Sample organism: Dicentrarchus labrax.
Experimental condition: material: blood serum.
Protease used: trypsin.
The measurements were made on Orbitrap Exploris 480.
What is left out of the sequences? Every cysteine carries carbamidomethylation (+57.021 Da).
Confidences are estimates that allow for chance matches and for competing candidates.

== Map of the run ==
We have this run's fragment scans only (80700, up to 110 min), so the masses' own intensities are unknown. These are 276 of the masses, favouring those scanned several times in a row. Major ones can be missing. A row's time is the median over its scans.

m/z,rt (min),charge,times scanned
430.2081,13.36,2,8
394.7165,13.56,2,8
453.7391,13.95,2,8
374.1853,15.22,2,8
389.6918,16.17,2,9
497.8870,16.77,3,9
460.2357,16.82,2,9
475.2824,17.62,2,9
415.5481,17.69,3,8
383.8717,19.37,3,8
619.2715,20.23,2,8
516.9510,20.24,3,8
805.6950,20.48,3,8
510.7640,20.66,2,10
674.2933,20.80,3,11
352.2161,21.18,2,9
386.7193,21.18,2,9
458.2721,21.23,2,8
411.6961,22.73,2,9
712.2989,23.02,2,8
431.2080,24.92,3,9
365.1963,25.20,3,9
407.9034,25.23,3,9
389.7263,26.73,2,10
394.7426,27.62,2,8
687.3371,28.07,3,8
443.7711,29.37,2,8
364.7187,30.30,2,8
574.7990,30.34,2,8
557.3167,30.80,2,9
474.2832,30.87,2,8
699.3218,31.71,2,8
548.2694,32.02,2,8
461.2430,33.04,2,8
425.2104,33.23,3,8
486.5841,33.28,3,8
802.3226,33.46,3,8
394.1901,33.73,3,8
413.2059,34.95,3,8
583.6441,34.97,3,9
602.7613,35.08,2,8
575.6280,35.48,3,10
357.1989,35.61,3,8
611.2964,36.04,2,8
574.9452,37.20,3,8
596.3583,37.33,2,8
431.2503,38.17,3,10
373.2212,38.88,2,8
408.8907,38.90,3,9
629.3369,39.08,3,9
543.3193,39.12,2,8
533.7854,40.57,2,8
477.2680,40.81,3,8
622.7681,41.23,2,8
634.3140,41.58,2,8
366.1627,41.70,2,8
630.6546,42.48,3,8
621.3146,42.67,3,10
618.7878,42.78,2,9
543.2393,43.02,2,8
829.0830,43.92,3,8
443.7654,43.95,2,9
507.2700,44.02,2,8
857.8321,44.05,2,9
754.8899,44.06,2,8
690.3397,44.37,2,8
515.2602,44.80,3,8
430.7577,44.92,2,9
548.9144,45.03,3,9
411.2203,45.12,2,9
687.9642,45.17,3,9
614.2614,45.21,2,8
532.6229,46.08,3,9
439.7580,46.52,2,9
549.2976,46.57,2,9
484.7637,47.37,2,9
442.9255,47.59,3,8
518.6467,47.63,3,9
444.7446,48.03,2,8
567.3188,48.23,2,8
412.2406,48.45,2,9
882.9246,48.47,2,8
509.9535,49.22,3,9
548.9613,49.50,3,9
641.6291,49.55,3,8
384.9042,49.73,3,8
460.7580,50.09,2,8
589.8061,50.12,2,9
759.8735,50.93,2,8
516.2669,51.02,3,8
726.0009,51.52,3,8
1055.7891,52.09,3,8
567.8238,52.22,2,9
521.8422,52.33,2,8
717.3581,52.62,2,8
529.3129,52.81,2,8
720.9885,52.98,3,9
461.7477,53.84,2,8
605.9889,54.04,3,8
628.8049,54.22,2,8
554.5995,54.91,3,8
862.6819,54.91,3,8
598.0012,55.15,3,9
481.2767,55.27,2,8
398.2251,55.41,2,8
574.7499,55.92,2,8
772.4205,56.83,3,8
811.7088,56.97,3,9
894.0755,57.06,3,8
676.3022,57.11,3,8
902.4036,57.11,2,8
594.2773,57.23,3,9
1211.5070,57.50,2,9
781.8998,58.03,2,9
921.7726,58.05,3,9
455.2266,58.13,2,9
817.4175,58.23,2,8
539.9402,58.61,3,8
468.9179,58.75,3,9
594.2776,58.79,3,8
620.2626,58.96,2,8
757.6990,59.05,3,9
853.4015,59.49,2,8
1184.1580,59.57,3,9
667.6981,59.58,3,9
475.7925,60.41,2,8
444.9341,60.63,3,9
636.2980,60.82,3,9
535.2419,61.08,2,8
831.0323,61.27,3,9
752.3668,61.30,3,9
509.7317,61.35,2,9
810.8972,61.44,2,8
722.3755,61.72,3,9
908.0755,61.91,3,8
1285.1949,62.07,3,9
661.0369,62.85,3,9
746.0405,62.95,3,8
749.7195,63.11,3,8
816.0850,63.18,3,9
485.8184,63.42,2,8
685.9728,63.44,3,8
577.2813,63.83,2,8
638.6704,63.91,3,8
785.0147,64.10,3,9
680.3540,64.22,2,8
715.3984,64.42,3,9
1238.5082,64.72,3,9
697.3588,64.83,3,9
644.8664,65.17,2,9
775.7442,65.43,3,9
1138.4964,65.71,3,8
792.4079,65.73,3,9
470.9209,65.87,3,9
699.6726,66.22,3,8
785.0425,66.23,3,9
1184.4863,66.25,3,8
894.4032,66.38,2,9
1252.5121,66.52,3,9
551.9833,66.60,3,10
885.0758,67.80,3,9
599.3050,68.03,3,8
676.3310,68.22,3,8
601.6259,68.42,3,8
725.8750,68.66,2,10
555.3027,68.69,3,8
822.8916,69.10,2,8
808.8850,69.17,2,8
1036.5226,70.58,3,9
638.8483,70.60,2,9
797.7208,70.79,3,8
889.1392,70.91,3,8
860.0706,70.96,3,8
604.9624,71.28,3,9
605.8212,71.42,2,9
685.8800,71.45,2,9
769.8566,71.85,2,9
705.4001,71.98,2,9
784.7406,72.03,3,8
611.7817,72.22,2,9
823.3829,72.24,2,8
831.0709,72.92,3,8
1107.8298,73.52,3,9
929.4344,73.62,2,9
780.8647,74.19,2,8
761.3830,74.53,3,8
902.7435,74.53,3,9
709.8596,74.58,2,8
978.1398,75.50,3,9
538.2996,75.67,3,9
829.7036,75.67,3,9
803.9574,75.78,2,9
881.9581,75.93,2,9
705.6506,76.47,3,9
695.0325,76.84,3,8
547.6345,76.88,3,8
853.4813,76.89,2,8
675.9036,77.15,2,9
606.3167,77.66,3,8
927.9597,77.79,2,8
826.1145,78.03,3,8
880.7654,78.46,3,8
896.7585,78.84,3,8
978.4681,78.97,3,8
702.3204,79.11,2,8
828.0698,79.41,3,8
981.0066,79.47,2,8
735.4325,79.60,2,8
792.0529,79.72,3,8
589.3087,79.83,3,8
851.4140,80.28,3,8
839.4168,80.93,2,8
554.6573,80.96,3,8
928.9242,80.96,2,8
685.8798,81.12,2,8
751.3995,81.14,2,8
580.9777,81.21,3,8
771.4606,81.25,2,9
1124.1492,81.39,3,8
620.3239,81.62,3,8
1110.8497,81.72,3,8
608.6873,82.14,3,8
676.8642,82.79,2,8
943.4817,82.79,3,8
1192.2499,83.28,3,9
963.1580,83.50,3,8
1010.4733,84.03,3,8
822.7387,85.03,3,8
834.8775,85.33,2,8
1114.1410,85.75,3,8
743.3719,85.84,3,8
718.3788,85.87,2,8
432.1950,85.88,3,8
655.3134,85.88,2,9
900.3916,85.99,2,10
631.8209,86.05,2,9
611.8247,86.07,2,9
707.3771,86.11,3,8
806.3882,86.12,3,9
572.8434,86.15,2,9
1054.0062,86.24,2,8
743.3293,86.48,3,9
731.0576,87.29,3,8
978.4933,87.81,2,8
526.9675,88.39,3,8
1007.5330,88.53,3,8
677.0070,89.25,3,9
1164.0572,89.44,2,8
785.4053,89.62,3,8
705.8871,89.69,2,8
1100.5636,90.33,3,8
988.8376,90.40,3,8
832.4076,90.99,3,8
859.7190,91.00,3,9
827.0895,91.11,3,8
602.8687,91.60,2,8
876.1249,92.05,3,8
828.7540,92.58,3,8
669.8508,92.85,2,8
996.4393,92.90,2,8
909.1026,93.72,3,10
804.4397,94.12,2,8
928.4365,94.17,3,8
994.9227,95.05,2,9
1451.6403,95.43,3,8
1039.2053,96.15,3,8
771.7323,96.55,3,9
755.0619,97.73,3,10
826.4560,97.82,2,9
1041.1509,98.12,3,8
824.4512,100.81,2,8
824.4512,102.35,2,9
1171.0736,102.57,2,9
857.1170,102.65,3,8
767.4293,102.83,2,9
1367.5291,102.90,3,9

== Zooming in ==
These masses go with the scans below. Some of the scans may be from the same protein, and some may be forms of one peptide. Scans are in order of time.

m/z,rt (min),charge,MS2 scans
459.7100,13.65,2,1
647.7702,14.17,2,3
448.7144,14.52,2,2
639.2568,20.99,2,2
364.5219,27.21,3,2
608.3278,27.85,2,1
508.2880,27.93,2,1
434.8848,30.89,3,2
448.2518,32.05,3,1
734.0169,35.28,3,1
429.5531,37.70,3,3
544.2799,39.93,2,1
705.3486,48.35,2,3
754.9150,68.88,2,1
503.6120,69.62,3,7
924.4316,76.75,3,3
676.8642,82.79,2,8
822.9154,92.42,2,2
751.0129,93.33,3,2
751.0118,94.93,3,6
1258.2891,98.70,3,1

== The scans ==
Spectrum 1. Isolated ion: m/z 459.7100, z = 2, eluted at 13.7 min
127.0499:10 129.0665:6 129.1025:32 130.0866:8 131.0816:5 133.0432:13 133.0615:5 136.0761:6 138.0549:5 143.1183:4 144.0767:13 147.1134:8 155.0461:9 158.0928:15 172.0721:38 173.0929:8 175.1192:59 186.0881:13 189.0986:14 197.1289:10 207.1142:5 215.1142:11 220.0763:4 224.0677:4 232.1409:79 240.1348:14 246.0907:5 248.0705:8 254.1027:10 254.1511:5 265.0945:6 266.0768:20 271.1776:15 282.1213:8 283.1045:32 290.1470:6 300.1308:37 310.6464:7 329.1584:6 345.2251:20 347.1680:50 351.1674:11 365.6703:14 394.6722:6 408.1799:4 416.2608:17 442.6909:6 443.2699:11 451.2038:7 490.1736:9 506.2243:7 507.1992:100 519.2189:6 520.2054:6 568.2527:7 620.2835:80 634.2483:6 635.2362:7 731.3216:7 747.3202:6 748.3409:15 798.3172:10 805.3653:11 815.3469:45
Matched peaks: no ion series assigned
Matches: no peptide assigned

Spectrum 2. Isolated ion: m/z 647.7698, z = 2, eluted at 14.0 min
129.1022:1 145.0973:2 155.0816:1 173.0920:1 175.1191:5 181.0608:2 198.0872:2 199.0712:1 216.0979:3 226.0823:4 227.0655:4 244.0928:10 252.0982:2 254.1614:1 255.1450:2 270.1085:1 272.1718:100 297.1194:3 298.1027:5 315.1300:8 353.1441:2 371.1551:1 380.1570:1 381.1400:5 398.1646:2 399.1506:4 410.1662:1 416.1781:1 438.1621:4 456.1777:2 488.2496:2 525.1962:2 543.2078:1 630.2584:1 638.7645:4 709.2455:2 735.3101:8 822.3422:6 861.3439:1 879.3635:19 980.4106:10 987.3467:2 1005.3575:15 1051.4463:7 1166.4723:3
Matched peaks: y1 = 175.12 | y2 = 272.17 | y4 = 488.25 | y6 = 735.31 | y7 = 822.34 | y8 = 879.36 | y9 = 980.41 | y10 = 1051.45 | y11 = 1166.47 | b2 = 244.09 | b3 = 315.13 | b4 = 416.18 | y2-H2O = 254.16 | y2-NH3 = 255.15 | b2-H2O = 226.08 | b2-NH3 = 227.07 | b3-H2O = 297.12 | b3-NH3 = 298.10 | b4-H2O = 398.16 | b4-NH3 = 399.15 | b5-NH3 = 456.18 | b6-NH3 = 543.21 | b10-H2O = 1005.36 | a2 = 216.10 | precursor-H2O(2+) = 638.76 | internal AT-CO = 145.10 | internal AT-H2O = 155.08 | internal AT = 173.09
Matches: {"QDATGSSCTDPR": 0.99}

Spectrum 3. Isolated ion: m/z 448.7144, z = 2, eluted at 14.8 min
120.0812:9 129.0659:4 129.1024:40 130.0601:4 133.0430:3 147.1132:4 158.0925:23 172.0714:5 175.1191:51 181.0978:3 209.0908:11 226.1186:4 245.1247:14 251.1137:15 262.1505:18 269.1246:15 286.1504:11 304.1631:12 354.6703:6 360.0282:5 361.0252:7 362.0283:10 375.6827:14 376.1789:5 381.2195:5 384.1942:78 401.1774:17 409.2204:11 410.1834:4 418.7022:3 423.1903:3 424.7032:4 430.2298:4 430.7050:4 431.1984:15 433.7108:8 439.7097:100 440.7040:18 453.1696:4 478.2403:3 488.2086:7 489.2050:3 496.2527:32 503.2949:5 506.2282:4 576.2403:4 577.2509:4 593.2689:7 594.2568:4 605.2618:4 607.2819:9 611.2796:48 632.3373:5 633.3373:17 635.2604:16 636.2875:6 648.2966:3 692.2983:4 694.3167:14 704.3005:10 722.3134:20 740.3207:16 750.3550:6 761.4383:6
Matched peaks: y1 = 175.12 | y2 = 262.15 | y3 = 409.22 | y4 = 496.25 | y5 = 611.28 | y6(2+) = 384.19 | b2 = 286.15 | b3 = 401.18 | b4 = 488.21 | b6 = 722.31 | y1-NH3 = 158.09 | y2-NH3 = 245.12 | y4-H2O = 478.24 | y5-H2O = 593.27 | y5-NH3 = 594.26 | y6-NH3 = 750.36 | y6-NH3(2+) = 375.68 | b2-NH3 = 269.12 | b6-H2O = 704.30 | a6 = 694.32 | precursor-H2O(2+) = 439.71 | immonium F = 120.08
Matches: {"ERDSFSR": 0.99}

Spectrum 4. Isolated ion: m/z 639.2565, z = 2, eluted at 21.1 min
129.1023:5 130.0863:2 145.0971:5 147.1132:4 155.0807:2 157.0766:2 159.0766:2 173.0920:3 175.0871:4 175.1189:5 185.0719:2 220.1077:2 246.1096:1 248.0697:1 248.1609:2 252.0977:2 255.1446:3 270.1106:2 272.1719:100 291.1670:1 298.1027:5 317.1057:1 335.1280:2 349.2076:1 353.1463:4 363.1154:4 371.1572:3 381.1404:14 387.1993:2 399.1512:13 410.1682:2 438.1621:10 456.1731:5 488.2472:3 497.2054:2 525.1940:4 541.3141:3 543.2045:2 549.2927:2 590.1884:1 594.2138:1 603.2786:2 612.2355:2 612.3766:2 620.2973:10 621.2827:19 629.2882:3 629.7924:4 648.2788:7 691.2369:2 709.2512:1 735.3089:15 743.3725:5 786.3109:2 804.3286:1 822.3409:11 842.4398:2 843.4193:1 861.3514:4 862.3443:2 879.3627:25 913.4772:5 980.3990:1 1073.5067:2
Against scan 2, the neutral mass is about 17.03 Da lighter. Shared peaks include scan 2's y1, y2, y4, y6, y7 and y8. Moved by the same mass: that scan's b3 to 298.10, b4 to 399.15.
Matched peaks: y1 = 175.12 | y2 = 272.17 | y3 = 387.20 | y4 = 488.25 | y5 = 648.28 | y6 = 735.31 | y7 = 822.34 | y8 = 879.36 | b3 = 298.10 | b4 = 399.15 | b5 = 456.17 | b6 = 543.20 | y2-NH3 = 255.14 | y7-H2O = 804.33 | y8-H2O = 861.35 | y8-NH3 = 862.34 | b4-H2O = 381.14 | b5-H2O = 438.16 | b6-H2O = 525.19 | a3 = 270.11 | a4 = 371.16 | internal AT-CO = 145.10 | internal AT-H2O = 155.08 | internal TG = 159.08 | internal AT = 173.09 | internal TGS = 246.11 | internal SC = 248.07
Matches: {"(-17.03)-QDATGSSCTDPR": 0.99}

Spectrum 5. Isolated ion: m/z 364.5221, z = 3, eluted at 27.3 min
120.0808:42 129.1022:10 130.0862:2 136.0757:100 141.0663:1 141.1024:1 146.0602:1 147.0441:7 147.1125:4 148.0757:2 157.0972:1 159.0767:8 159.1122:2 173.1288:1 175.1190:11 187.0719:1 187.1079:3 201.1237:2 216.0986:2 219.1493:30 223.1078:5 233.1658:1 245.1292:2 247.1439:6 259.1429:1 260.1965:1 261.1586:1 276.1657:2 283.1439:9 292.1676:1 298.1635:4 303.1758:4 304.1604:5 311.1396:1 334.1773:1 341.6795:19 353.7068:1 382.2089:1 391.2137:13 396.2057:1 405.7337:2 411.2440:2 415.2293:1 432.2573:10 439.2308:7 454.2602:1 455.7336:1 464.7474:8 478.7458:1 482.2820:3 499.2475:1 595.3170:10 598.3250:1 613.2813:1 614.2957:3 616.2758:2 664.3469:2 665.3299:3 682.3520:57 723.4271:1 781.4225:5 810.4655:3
Matched peaks: y1 = 175.12 | y2 = 304.16 | y3 = 432.26 | y4 = 595.32 | y4(2+) = 298.16 | y5 = 682.35 | y5(2+) = 341.68 | y6 = 781.42 | y6(2+) = 391.21 | y7(2+) = 464.75 | b2 = 311.14 | y3-NH3 = 415.23 | y5-H2O = 664.35 | y5-NH3 = 665.33 | a2 = 283.14 | a3 = 382.21 | internal VS-CO = 159.11 | internal VS = 187.11 | internal FV-CO = 219.15 | internal FV = 247.14 | internal YK = 292.17 | internal FVS = 334.18 | immonium F = 120.08 | immonium Y = 136.08
Matches: {"YFVSYKER": 0.99}

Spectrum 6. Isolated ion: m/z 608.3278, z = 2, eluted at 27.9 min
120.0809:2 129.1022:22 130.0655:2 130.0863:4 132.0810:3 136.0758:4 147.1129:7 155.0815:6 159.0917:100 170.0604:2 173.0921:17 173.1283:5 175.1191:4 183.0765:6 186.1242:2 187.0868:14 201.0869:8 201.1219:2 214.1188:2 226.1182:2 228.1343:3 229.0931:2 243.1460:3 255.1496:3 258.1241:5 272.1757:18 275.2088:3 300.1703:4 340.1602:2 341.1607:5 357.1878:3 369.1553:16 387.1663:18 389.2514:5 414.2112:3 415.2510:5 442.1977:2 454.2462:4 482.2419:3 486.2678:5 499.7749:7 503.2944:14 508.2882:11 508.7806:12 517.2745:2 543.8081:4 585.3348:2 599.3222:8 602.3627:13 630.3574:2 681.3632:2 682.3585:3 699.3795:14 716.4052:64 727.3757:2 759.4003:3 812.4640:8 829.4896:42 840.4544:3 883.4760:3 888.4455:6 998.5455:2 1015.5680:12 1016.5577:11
Matched peaks: y1 = 147.11 | y2 = 275.21 | y3 = 389.25 | y4 = 503.29 | y5 = 602.36 | y6 = 716.41 | y7 = 829.49 | y7(2+) = 415.25 | y8 = 1015.57 | y8(2+) = 508.29 | y9(2+) = 543.81 | b2 = 201.09 | b3 = 387.17 | y1-H2O = 129.10 | y1-NH3 = 130.09 | y4-NH3 = 486.27 | y5-NH3 = 585.33 | y6-NH3 = 699.38 | y7-NH3 = 812.46 | y8-NH3 = 998.55 | y8-NH3(2+) = 499.77 | b2-H2O = 183.08 | b3-H2O = 369.16 | b4-H2O = 482.24 | a2 = 173.09 | precursor-H2O(2+) = 599.32 | internal NV-CO = 186.12 | internal NV = 214.12 | internal IN = 228.13 | internal NN = 229.09 | internal NK = 243.15 | internal AW = 258.12 | internal WI-CO = 272.18 | internal WI = 300.17 | internal NNK = 357.19 | internal WIN = 414.21 | immonium W = 159.09
Matches: {"EAWINVNNKK": 0.99}
Another precursor seems to contribute: TVKEELGVEGR/2 at m/z 608.83, with y1 = 175.12 | b2 = 201.12 | y5 = 517.27 | y6 = 630.36 | y7 = 759.40 | y8 = 888.45

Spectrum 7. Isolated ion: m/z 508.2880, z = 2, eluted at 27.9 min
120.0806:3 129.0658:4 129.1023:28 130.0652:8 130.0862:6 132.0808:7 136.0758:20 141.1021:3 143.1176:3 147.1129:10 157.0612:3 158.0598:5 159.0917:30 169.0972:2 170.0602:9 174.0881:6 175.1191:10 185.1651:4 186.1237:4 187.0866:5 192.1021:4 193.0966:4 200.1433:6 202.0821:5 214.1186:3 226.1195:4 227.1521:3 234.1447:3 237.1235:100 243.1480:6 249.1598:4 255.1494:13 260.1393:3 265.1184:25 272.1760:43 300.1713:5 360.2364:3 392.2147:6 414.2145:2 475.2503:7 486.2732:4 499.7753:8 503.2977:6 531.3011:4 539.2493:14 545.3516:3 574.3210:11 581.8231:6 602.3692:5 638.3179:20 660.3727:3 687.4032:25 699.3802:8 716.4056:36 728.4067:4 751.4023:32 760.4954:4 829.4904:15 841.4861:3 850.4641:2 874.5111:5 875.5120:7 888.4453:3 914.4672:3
Against scan 6, the neutral mass is about 200.08 Da lighter. Shared peaks include that scan's y1, y4, y5, y6 and y7.
Matched peaks: y1 = 147.11 | y4 = 503.30 | y5 = 602.37 | y6 = 716.41 | y7 = 829.49 | b2 = 300.17 | b3 = 414.21 | y1-H2O = 129.10 | y1-NH3 = 130.09 | y4-NH3 = 486.27 | y6-NH3 = 699.38 | a2 = 272.18 | precursor-NH3(2+) = 499.78 | immonium W = 159.09
Matches: {"WINVNNKK": 0.99}

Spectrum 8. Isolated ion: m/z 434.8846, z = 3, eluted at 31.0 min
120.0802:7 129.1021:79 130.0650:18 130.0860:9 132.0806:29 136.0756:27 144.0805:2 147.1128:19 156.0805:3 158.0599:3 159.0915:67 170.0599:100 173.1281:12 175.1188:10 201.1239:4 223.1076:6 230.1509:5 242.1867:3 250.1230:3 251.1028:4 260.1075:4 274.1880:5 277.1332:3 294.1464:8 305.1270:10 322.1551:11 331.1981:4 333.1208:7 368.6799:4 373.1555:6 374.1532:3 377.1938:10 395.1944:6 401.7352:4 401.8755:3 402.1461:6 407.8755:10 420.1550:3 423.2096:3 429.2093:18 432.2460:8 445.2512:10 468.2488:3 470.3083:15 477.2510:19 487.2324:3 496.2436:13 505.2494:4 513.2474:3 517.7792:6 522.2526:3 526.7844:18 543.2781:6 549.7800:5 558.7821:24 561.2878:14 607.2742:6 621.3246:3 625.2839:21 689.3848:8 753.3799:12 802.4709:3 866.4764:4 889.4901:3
Matched peaks: y1 = 147.11 | y2 = 294.15 | y3 = 395.19 | y4 = 496.24 | y5 = 625.28 | y6 = 753.38 | y6(2+) = 377.19 | y8(2+) = 477.25 | y9(2+) = 558.78 | b8(2+) = 505.25 | y1-H2O = 129.10 | y1-NH3 = 130.09 | y2-CH4SO = 230.15 | y3-CH4SO = 331.20 | y4-CH4SO = 432.25 | y5-CH4SO = 561.29 | y5-H2O = 607.27 | y6-CH4SO = 689.38 | y6-NH3(2+) = 368.68 | y8-CH4SO(2+) = 445.25 | y8-H2O(2+) = 468.25 | y9-CH4SO(2+) = 526.78 | y9-H2O(2+) = 549.78 | a2 = 322.16 | precursor-NH3(3+) = 429.21 | immonium Y = 136.08 | immonium W = 159.09
Matches: {"WYSLKETTM(+15.99)K": 0.99}

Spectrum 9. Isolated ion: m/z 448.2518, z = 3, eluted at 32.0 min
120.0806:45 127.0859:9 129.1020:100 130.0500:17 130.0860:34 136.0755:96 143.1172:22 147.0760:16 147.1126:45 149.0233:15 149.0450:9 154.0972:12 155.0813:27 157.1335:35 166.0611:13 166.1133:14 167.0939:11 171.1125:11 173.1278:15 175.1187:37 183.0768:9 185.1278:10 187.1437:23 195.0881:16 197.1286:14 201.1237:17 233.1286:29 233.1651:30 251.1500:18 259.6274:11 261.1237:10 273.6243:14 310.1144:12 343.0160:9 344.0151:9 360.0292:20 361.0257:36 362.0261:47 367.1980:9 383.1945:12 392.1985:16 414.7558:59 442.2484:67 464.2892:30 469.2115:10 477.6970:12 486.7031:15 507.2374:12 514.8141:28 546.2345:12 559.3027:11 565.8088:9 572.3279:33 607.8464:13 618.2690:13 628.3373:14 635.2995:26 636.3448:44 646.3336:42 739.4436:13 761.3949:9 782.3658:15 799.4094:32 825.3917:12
Matched peaks: y1 = 175.12 | y2(2+) = 166.11 | y7(2+) = 414.76 | y8(2+) = 464.29 | y9(2+) = 514.81 | y10(2+) = 572.33 | y11(2+) = 607.85 | b2-NH3 = 183.08 | precursor-H2O(3+) = 442.25
Matches: {"QADTVGLVVERR": 0.99}

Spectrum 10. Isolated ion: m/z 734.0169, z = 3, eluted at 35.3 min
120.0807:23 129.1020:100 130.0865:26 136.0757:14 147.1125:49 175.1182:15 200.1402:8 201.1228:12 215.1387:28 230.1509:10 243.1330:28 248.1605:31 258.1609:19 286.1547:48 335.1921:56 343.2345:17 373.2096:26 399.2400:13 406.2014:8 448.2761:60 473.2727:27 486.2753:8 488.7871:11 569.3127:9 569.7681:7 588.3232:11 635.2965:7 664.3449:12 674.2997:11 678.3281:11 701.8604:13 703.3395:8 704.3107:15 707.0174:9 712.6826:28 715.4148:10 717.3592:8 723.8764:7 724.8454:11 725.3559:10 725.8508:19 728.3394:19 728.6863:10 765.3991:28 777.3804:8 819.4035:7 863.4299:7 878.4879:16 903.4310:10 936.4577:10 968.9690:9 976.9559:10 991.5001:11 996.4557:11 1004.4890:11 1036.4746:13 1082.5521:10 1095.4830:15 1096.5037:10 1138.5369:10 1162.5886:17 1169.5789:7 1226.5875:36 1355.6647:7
Matched peaks: y1 = 147.11 | y2 = 248.16 | y8(2+) = 488.79 | y13(2+) = 777.38 | y18(2+) = 1036.47 | b2 = 200.14 | b17(2+) = 976.96 | y1-H2O = 129.10 | y1-NH3 = 130.09 | y2-H2O = 230.15 | precursor-CH4SO(3+) = 712.68 | precursor-NH3(3+) = 728.34 | immonium F = 120.08
Matches: {"KAEGNFEADM(+15.99)N(+0.98)NRPLTFTK": 0.40, "KAEGNFEADM(+15.99)NN(+0.98)RPLTFTK": 0.15, "KAEGN(+0.98)FEADM(+15.99)NNRPLTFTK": 0.10}

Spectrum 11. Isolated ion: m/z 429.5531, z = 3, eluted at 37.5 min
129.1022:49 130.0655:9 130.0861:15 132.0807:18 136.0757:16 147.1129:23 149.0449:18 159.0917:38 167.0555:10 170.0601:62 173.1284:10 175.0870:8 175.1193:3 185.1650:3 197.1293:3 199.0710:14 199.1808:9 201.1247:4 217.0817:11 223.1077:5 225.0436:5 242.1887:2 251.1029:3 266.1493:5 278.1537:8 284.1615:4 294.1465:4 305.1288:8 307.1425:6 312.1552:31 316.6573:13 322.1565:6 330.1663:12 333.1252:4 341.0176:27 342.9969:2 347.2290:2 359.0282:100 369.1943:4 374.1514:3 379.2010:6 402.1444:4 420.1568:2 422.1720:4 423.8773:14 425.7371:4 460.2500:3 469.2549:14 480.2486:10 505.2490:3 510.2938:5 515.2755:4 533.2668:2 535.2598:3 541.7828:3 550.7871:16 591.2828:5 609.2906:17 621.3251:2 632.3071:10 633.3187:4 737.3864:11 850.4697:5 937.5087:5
Relative to scan 8, the neutral mass is about 15.99 Da lighter. Recurring here: that scan's b8(2+) and y1. Moved by the same mass: that scan's y2 to 278.15, y3 to 379.20, y4 to 480.25, y5 to 609.29, y6 to 737.39.
Matched peaks: y1 = 147.11 | y2 = 278.15 | y3 = 379.20 | y4 = 480.25 | y5 = 609.29 | y6 = 737.39 | y6(2+) = 369.19 | y7 = 850.47 | y7(2+) = 425.74 | y7(3+) = 284.16 | y8 = 937.51 | y8(2+) = 469.25 | y9(2+) = 550.79 | b8(2+) = 505.25 | y1-H2O = 129.10 | y1-NH3 = 130.09 | y5-H2O = 591.28 | y8-H2O(2+) = 460.25 | y9-H2O(2+) = 541.78 | a2 = 322.16 | precursor-NH3(3+) = 423.88 | immonium Y = 136.08 | immonium W = 159.09
Matches: {"WYSLKETTMK": 0.99}

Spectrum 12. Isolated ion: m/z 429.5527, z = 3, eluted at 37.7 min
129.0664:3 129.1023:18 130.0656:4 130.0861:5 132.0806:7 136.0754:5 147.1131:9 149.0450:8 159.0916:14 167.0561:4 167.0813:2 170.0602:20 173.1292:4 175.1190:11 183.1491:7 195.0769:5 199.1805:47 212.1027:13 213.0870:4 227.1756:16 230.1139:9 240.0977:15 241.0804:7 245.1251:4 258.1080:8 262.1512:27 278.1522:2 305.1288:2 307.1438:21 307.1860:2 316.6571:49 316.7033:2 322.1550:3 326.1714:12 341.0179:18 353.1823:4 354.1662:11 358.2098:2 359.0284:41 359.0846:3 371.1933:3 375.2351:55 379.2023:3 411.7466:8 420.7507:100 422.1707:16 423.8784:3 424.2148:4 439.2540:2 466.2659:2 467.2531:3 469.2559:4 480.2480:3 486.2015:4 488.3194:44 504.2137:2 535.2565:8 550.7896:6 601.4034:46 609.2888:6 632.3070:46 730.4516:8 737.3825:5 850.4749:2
Same precursor as scan 11 and at about the same time. The peaks in common include that scan's y2, y3, y4, y5, y6, y7, y8(2+) and y9(2+).
Matched peaks: y1 = 147.11 | y2 = 278.15 | y3 = 379.20 | y4 = 480.25 | y5 = 609.29 | y6 = 737.38 | y7 = 850.47 | y8(2+) = 469.26 | y9(2+) = 550.79 | y1-H2O = 129.10 | y1-NH3 = 130.09 | a2 = 322.16 | precursor-NH3(3+) = 423.88 | immonium Y = 136.08 | immonium W = 159.09 | precursor-NH3(3+) iso1 = 424.21
Matches: {"WYSLKETTMK": 0.90}
Another precursor seems to contribute: QELLLSR/2 at m/z 429.76, with y1 = 175.12 | b2 = 258.11 | y2 = 262.15 | b3 = 371.19 | y3 = 375.24 | y4 = 488.32 | y5 = 601.40 | y6 = 730.45

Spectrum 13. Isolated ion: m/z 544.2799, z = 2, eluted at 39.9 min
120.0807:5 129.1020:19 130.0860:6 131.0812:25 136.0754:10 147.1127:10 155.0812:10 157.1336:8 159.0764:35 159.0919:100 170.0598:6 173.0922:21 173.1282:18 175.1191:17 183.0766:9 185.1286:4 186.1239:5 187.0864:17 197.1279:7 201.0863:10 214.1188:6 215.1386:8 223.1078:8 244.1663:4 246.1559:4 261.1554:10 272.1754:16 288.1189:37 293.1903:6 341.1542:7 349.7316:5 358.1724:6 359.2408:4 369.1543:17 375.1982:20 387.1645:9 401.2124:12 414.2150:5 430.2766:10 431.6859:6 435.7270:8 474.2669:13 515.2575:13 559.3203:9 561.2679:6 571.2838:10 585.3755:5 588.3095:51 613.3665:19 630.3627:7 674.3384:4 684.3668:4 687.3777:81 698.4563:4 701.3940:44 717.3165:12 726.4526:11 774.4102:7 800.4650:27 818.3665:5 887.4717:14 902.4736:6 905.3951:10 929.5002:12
Against scan 6, the neutral mass is about 128.10 Da lighter. The peaks in common include scan 6's b2, b3 and y1. Shifted by that mass: that scan's y3 to 261.16 (y2 here), y4 to 375.20 (y3 here), y5 to 474.27 (y4 here), y6 to 588.31 (y5 here), y7 to 701.39 (y6 here).
Matched peaks: y1 = 147.11 | y2 = 261.16 | y3 = 375.20 | y4 = 474.27 | y5 = 588.31 | y6 = 701.39 | y7 = 887.47 | b2 = 201.09 | b3 = 387.16 | y1-H2O = 129.10 | y1-NH3 = 130.09 | y3-NH3 = 358.17 | y5-NH3 = 571.28 | y6-NH3 = 684.37 | y7-NH3(2+) = 435.73 | b2-H2O = 183.08 | b3-H2O = 369.15 | a2 = 173.09 | internal WIN = 414.22 | immonium W = 159.09
Matches: {"EAWINVNNK": 0.99}
Another precursor seems to contribute: SAEIGAEALAR/2 at m/z 544.29, with b2 = 159.08 | y1 = 175.12 | y2 = 246.16 | b3 = 288.12 | y3 = 359.24 | y4 = 430.28 | y5 = 559.32 | y7 = 687.38 | y8 = 800.47 | y9 = 929.50

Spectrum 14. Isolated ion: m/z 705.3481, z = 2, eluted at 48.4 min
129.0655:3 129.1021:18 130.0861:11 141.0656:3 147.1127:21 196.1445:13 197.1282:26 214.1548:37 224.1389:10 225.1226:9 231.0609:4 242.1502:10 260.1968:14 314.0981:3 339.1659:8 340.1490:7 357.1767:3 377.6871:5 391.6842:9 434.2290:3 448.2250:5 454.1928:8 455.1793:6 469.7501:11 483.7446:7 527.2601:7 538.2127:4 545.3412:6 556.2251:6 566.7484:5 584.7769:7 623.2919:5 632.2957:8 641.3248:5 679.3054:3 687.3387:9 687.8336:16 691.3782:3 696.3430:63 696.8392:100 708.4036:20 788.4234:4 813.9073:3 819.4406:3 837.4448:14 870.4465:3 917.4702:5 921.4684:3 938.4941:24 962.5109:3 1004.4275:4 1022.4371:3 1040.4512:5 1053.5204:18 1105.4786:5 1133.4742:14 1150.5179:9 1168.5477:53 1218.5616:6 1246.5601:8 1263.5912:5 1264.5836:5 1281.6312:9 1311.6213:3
Matched peaks: y1 = 147.11 | y8 = 938.49 | y8(2+) = 469.75 | y9 = 1053.52 | y9(2+) = 527.26 | y10 = 1168.55 | y10(2+) = 584.78 | y11 = 1281.63 | y11(2+) = 641.32 | b2 = 242.15 | b3 = 357.18 | b11 = 1263.59 | b11(2+) = 632.30 | y1-H2O = 129.10 | y1-NH3 = 130.09 | y8-NH3 = 921.47 | b2-H2O = 224.14 | b2-NH3 = 225.12 | b3-H2O = 339.17 | b3-NH3 = 340.15 | b4-H2O = 454.19 | b4-NH3 = 455.18 | b11-NH3 = 1246.56 | b11-H2O(2+) = 623.29 | a2 = 214.15 | precursor-H2O(2+) = 696.34 | precursor-NH3(2+) = 696.84 | internal DD = 231.06 | b11 iso1 = 1264.58
Matches: {"QLDDEDSILPHK": 0.75}

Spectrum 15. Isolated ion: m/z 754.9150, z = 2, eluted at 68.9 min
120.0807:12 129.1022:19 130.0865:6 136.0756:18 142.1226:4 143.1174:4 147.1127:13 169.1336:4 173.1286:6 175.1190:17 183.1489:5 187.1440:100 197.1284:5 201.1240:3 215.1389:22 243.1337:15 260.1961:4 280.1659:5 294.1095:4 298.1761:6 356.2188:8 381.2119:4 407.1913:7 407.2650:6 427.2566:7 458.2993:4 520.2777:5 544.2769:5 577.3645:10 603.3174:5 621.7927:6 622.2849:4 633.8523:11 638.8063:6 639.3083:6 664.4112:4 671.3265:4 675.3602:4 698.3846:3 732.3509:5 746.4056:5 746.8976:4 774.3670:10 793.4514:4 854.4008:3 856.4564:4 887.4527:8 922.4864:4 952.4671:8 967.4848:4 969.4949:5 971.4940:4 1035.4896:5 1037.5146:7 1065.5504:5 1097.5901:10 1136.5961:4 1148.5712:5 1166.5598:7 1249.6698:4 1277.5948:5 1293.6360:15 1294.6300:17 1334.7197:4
Matched peaks: y1 = 175.12 | y4 = 577.36 | y7 = 969.49 | y10(2+) = 633.85 | y11(2+) = 698.38 | b2 = 243.13 | b3 = 356.22 | b4 = 427.26 | b11 = 1334.72 | y5-NH3 = 675.36 | y7-NH3 = 952.47 | y8-NH3 = 1065.55 | y9-NH3 = 1136.60 | y10-NH3 = 1249.67 | a2 = 215.14 | precursor-NH3(2+) = 746.41 | immonium F = 120.08 | immonium Y = 136.08
Matches: {"LELAINYDFVRR": 0.99}
Another precursor seems to contribute: TLQEDEEASVFLK/2 at m/z 754.88, with y1 = 147.11 | y2 = 260.20 | y3 = 407.27 | y7 = 793.45 | y8 = 922.49 | y9 = 1037.51 | y10 = 1166.56

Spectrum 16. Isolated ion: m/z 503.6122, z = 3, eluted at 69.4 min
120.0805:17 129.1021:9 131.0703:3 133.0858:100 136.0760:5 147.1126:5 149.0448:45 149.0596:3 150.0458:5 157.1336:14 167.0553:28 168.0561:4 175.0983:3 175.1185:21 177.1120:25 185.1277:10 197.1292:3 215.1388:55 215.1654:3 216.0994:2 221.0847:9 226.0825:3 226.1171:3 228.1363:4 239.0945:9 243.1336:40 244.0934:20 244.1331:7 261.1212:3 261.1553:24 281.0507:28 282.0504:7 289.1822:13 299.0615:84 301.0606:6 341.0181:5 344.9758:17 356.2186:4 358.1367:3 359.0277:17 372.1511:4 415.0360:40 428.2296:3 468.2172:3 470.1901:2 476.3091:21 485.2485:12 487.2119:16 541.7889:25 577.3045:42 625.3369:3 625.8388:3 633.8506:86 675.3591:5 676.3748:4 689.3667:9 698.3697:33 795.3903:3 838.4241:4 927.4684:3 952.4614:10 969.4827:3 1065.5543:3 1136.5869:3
The same neutral mass as scan 15, at another charge. Recurring here: scan 15's b2, b3, y1, y7, y10(2+) and y11(2+).
Matched peaks: y1 = 175.12 | y4(2+) = 289.18 | y6(2+) = 428.23 | y7 = 969.48 | y7(2+) = 485.25 | y8(2+) = 541.79 | y9(2+) = 577.30 | y10(2+) = 633.85 | y11(2+) = 698.37 | b2 = 243.13 | b3 = 356.22 | y5-NH3 = 675.36 | y6-NH3 = 838.42 | y7-NH3 = 952.46 | y8-NH3 = 1065.55 | y9-NH3 = 1136.59 | y10-NH3(2+) = 625.34 | y11-H2O(2+) = 689.37 | a2 = 215.14 | immonium F = 120.08 | immonium Y = 136.08 | y10-NH3(2+) iso1 = 625.84
Matches: {"LELAINYDFVRR": 0.99}

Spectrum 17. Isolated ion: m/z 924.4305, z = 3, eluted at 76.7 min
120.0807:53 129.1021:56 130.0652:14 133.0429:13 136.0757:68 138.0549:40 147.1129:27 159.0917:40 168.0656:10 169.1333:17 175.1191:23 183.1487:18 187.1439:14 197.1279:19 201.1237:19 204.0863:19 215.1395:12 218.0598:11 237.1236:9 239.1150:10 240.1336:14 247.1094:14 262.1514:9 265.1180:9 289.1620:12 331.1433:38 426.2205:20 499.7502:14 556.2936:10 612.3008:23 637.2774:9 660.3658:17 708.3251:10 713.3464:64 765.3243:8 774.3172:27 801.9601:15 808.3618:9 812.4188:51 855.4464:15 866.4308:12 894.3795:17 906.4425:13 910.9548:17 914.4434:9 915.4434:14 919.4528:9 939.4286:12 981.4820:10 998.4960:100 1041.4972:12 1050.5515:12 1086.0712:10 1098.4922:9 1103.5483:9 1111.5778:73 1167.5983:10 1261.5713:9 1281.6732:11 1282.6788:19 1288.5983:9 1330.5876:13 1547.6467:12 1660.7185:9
Matched peaks: y1 = 175.12 | y2 = 289.16 | y3 = 426.22 | y4 = 612.30 | y5 = 713.35 | y6 = 812.42 | y7 = 998.50 | y7(2+) = 499.75 | y8 = 1111.58 | y8(2+) = 556.29 | y10 = 1281.67 | b2 = 265.12 | b5 = 637.28 | b6 = 708.33 | b8 = 894.38 | b14 = 1547.65 | b14(2+) = 774.32 | b15 = 1660.72 | y7-NH3 = 981.48 | b2-H2O = 247.11 | b14-H2O(2+) = 765.32 | a2 = 237.12 | internal VT = 201.12 | immonium F = 120.08 | immonium Y = 136.08 | immonium W = 159.09
Matches: {"YTEKDAGEFGYDNGIIWVTWHNR": 0.99}

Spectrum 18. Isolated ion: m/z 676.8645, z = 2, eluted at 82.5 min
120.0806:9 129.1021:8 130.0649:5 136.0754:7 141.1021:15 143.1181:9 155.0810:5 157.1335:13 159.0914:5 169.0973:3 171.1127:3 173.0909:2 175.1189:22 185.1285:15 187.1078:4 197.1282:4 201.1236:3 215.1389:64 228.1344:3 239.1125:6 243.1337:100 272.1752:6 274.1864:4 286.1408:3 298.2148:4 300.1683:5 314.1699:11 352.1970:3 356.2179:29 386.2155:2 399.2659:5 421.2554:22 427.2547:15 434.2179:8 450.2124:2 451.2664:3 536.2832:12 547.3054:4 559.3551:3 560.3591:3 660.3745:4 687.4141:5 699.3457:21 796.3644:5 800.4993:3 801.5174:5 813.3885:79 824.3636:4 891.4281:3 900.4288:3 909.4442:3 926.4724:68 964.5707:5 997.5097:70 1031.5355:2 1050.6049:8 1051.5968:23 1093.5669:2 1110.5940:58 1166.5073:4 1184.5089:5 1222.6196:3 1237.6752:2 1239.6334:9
Compared with scan 16, the neutral mass is about 156.10 Da lighter. Shared peaks include scan 16's b2, b3 and y1. Moved by the same mass: that scan's y7 to 813.39 (y6 here).
Matched peaks: y1 = 175.12 | y2 = 274.19 | y3 = 421.26 | y4 = 536.28 | y5 = 699.35 | y6 = 813.39 | y7 = 926.47 | y8 = 997.51 | y9 = 1110.59 | y10 = 1239.63 | b2 = 243.13 | b3 = 356.22 | b4 = 427.25 | y6-NH3 = 796.36 | y7-NH3 = 909.44 | y9-NH3 = 1093.57 | y10-NH3 = 1222.62 | a2 = 215.14 | internal LA-CO = 157.13 | internal LA = 185.13 | internal IN = 228.13 | internal LAI = 298.21 | internal ELA = 314.17 | immonium F = 120.08 | immonium Y = 136.08
Matches: {"LELAINYDFVR": 0.99}

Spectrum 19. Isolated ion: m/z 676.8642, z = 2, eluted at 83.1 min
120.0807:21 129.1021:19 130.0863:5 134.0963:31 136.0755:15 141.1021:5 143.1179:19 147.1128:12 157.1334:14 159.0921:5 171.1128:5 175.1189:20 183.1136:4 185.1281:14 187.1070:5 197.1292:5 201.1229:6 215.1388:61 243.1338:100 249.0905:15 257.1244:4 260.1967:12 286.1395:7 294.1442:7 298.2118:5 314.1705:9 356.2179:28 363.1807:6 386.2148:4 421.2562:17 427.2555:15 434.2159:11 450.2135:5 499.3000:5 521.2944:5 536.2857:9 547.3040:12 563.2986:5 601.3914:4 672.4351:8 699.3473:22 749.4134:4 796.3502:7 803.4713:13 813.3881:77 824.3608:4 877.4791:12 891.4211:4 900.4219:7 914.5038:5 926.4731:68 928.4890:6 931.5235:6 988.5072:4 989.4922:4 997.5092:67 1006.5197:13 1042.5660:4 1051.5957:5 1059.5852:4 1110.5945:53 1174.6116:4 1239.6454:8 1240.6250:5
The same precursor as scan 18. The peaks in common include scan 18's y3, y4, y5, y6, y7, y8, y9 and y10.
Matched peaks: y1 = 175.12 | y3 = 421.26 | y4 = 536.29 | y5 = 699.35 | y6 = 813.39 | y7 = 926.47 | y8 = 997.51 | y9 = 1110.59 | y10 = 1239.65 | b2 = 243.13 | b3 = 356.22 | b4 = 427.26 | a2 = 215.14 | internal LA-CO = 157.13 | internal LA = 185.13 | internal LAI = 298.21 | internal ELA = 314.17 | immonium F = 120.08 | immonium Y = 136.08
Matches: {"LELAINYDFVR": 0.99}

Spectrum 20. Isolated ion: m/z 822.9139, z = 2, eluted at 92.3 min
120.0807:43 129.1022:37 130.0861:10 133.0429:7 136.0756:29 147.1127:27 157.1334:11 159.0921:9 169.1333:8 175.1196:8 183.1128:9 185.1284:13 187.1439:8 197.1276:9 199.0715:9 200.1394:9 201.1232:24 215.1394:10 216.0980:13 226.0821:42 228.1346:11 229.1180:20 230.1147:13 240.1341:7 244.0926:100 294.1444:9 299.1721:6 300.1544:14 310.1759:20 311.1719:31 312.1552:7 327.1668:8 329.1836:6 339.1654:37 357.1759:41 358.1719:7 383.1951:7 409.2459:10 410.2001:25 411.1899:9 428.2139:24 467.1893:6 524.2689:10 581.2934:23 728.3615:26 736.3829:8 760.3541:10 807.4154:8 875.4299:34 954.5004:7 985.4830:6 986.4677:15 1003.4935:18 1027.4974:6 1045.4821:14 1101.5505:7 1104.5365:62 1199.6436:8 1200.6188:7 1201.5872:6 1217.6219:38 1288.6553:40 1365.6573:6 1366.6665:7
Matched peaks: y1 = 147.11 | y2 = 310.18 | y3 = 409.25 | y4 = 524.27 | y5 = 581.29 | y6 = 728.36 | y7 = 875.43 | y8 = 1003.49 | y9 = 1104.54 | y10 = 1217.62 | y11 = 1288.66 | b2 = 244.09 | b3 = 357.18 | b4 = 428.21 | y1-H2O = 129.10 | y1-NH3 = 130.09 | y8-H2O = 985.48 | y8-NH3 = 986.47 | b2-H2O = 226.08 | b3-H2O = 339.17 | b4-H2O = 410.20 | b4-NH3 = 411.19 | a2 = 216.10 | a3 = 329.18 | internal IA-CO = 157.13 | internal IA = 185.13 | internal LT-CO = 187.14 | internal LT-H2O = 197.13 | internal NI-CO = 200.14 | internal LT = 215.14 | internal NI = 228.13 | internal TQ = 230.11 | internal NIA = 299.17 | internal FFGD = 467.19 | immonium F = 120.08 | immonium Y = 136.08
Matches: {"ENIALTQFFGDVYK": 0.99}

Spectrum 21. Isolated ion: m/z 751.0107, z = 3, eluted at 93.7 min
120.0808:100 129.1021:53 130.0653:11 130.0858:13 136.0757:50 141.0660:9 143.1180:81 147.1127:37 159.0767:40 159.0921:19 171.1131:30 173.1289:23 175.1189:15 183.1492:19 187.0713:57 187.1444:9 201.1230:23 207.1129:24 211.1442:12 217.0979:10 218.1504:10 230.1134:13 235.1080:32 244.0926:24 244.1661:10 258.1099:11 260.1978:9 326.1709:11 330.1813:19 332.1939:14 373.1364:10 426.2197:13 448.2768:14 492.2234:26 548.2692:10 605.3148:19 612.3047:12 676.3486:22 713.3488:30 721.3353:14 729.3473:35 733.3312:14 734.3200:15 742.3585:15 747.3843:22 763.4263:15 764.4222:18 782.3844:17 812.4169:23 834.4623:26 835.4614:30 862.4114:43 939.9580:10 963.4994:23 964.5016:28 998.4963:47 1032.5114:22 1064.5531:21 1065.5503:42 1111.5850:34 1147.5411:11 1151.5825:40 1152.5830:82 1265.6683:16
Relative to scan 17, the neutral mass is about 520.26 Da lighter. Shared peaks include scan 17's y1, y3, y4, y5, y6, y7 and y8.
Matched peaks: y1 = 175.12 | y3 = 426.22 | y4 = 612.30 | y5 = 713.35 | y6 = 812.42 | y7 = 998.50 | y8 = 1111.59 | y15(2+) = 939.96 | b2 = 187.07 | b3 = 244.09 | b4 = 373.14 | a2 = 159.08 | internal AGE = 258.11 | immonium F = 120.08 | immonium Y = 136.08 | immonium W = 159.09
Matches: {"DAGEFGYDN(+0.98)GIIWVTWHNR": 0.85}

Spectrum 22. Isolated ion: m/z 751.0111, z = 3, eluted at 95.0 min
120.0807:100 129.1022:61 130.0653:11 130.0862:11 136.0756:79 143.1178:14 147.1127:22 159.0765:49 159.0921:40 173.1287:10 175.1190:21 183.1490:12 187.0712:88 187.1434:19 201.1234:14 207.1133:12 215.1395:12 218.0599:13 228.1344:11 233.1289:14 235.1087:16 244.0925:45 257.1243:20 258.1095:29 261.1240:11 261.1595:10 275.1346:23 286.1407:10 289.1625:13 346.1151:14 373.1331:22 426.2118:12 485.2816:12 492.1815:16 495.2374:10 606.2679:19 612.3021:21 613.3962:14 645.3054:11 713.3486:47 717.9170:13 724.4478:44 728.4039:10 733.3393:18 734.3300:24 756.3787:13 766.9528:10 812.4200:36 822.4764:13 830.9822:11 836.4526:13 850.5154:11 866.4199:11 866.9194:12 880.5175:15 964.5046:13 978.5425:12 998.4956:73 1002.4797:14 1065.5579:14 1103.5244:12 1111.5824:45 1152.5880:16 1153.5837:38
The same precursor as scan 21. The peaks in common include scan 21's b3, b4, y1, y4, y5, y6, y7 and y8.
Matched peaks: y1 = 175.12 | y2 = 289.16 | y4 = 612.30 | y5 = 713.35 | y6 = 812.42 | y7 = 998.50 | y8 = 1111.58 | y12(2+) = 756.38 | y14(2+) = 866.42 | b2 = 187.07 | b3 = 244.09 | b4 = 373.13 | a2 = 159.08 | internal VT-CO = 173.13 | internal VT = 201.12 | internal AGE = 258.11 | internal N(+0.98)GI = 286.14 | immonium F = 120.08 | immonium Y = 136.08 | immonium W = 159.09 | y14(2+) iso1 = 866.92
Matches: {"DAGEFGYDN(+0.98)GIIWVTWHNR": 0.90}

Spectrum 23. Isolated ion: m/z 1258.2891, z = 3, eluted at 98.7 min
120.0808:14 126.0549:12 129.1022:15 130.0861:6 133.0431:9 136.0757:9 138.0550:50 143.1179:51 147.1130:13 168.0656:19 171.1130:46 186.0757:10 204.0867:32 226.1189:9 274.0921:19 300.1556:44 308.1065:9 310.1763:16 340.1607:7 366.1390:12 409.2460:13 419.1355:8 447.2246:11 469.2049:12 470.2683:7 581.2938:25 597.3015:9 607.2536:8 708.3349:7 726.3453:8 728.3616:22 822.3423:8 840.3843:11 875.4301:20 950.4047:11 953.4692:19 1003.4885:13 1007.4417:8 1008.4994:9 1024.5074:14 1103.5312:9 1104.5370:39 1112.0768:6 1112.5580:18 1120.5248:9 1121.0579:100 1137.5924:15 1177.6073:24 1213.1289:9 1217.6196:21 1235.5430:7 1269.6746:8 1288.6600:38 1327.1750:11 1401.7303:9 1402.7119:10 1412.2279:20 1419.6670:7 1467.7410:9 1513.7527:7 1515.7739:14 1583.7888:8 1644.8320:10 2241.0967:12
Compared with scan 20, this peptide measures about 2128.03 Da heavier. Recurring here: scan 20's y3, y5, y6, y7, y8, y9, y10 and y11.
Matched peaks: y1 = 147.11 | y2 = 310.18 | y3 = 409.25 | y5 = 581.29 | y6 = 728.36 | y7 = 875.43 | y8 = 1003.49 | y9 = 1104.54 | y10 = 1217.62 | y11 = 1288.66 | y12 = 1401.73 | y13 = 1515.77 | y14 = 1644.83 | y17(2+) = 1008.50 | y19 = 2241.10 | y19(2+) = 1121.06 | y20(2+) = 1177.61 | y21(2+) = 1213.13 | y22(2+) = 1269.67 | y23(2+) = 1327.18 | y25(2+) = 1412.23 | y28(2+) = 1583.79 | b2 = 171.11 | b3 = 300.16 | b4 = 447.22 | b5 = 607.25 | b7 = 822.34 | b8 = 950.40 | b9 = 1007.44 | b10 = 1120.52 | b11 = 1235.54 | b13 = 1419.67 | y1-H2O = 129.10 | y1-NH3 = 130.09 | y19-H2O(2+) = 1112.08 | y19-NH3(2+) = 1112.56 | y26-NH3(2+) = 1467.74 | a2 = 143.12 | internal PQ = 226.12 | internal FC = 308.11 | internal PQN = 340.16 | internal PQNE = 469.20 | internal PQNEK = 597.30 | internal PQNEKE = 726.35 | immonium F = 120.08 | immonium C(cam) = 133.04 | immonium Y = 136.08
Matches: {"AVEFCSQQGLDLALPQNEKENIALTQFFGDVYK": 0.99}

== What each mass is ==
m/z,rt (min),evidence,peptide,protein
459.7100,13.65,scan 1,unknown,-
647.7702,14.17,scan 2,QDATGSSCTDPR,C-type lectin domain-containing protein (A0A8C4DMR5)
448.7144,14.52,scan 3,ERDSFSR,C-type lectin domain-containing protein (A0A8C4DMR5)
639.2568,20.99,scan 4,(-17.03)-QDATGSSCTDPR,C-type lectin domain-containing protein (A0A8C4DMR5)
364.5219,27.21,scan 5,YFVSYKER,C-type lectin domain-containing protein (A0A8C4DMR5)
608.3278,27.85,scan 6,EAWINVNNKK,C-type lectin domain-containing protein (A0A8C4DMR5)
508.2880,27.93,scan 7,WINVNNKK,C-type lectin domain-containing protein (A0A8C4DMR5)
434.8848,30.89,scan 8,WYSLKETTM(+15.99)K,Fibrinogen gamma chain (A0A8C4IIX8)
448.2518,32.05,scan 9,QADTVGLVVERR,HAAO
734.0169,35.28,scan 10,KAEGNFEADM(+15.99)N(+0.98)NRPLTFTK (only a guess),"C-type lectin domain-containing protein (A0A8C4DMR5), if the peptide is right"
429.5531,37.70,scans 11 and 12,WYSLKETTMK,Fibrinogen gamma chain (A0A8C4IIX8)
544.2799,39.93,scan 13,EAWINVNNK,C-type lectin domain-containing protein (A0A8C4DMR5)
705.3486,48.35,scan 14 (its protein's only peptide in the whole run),QLDDEDSILPHK (uncertain),"si:dkey-82f1.1, if the peptide is right (rests on one peptide)"
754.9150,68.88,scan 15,LELAINYDFVRR,C-type lectin domain-containing protein (A0A8C4DMR5)
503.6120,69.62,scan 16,LELAINYDFVRR,C-type lectin domain-containing protein (A0A8C4DMR5)
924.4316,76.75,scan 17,YTEKDAGEFGYDNGIIWVTWHNR,Fibrinogen gamma chain (A0A8C4IIX8)
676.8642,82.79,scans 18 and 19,LELAINYDFVR,C-type lectin domain-containing protein (A0A8C4DMR5)
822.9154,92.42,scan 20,ENIALTQFFGDVYK,C-type lectin domain-containing protein (A0A8C4DMR5)
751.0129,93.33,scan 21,DAGEFGYDN(+0.98)GIIWVTWHNR,Fibrinogen gamma chain (A0A8C4IIX8)
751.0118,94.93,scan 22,DAGEFGYDN(+0.98)GIIWVTWHNR,Fibrinogen gamma chain (A0A8C4IIX8)
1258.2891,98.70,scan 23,AVEFCSQQGLDLALPQNEKENIALTQFFGDVYK,C-type lectin domain-containing protein (A0A8C4DMR5)

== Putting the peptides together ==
- Scans 2, 3, 4, 5, 6, 7, 13, 15, 16, 18, 19, 20 and 23: 10 peptides of C-type lectin domain-containing protein (A0A8C4DMR5). These scans cover residues 114-125, 130-141 and 146-201 of its 259 residues. Scan 10 may belong here too.
- Scans 8, 11, 12, 17, 21 and 22: 3 peptides of Fibrinogen gamma chain (A0A8C4IIX8). These scans cover residues 374-406 of its 431 residues.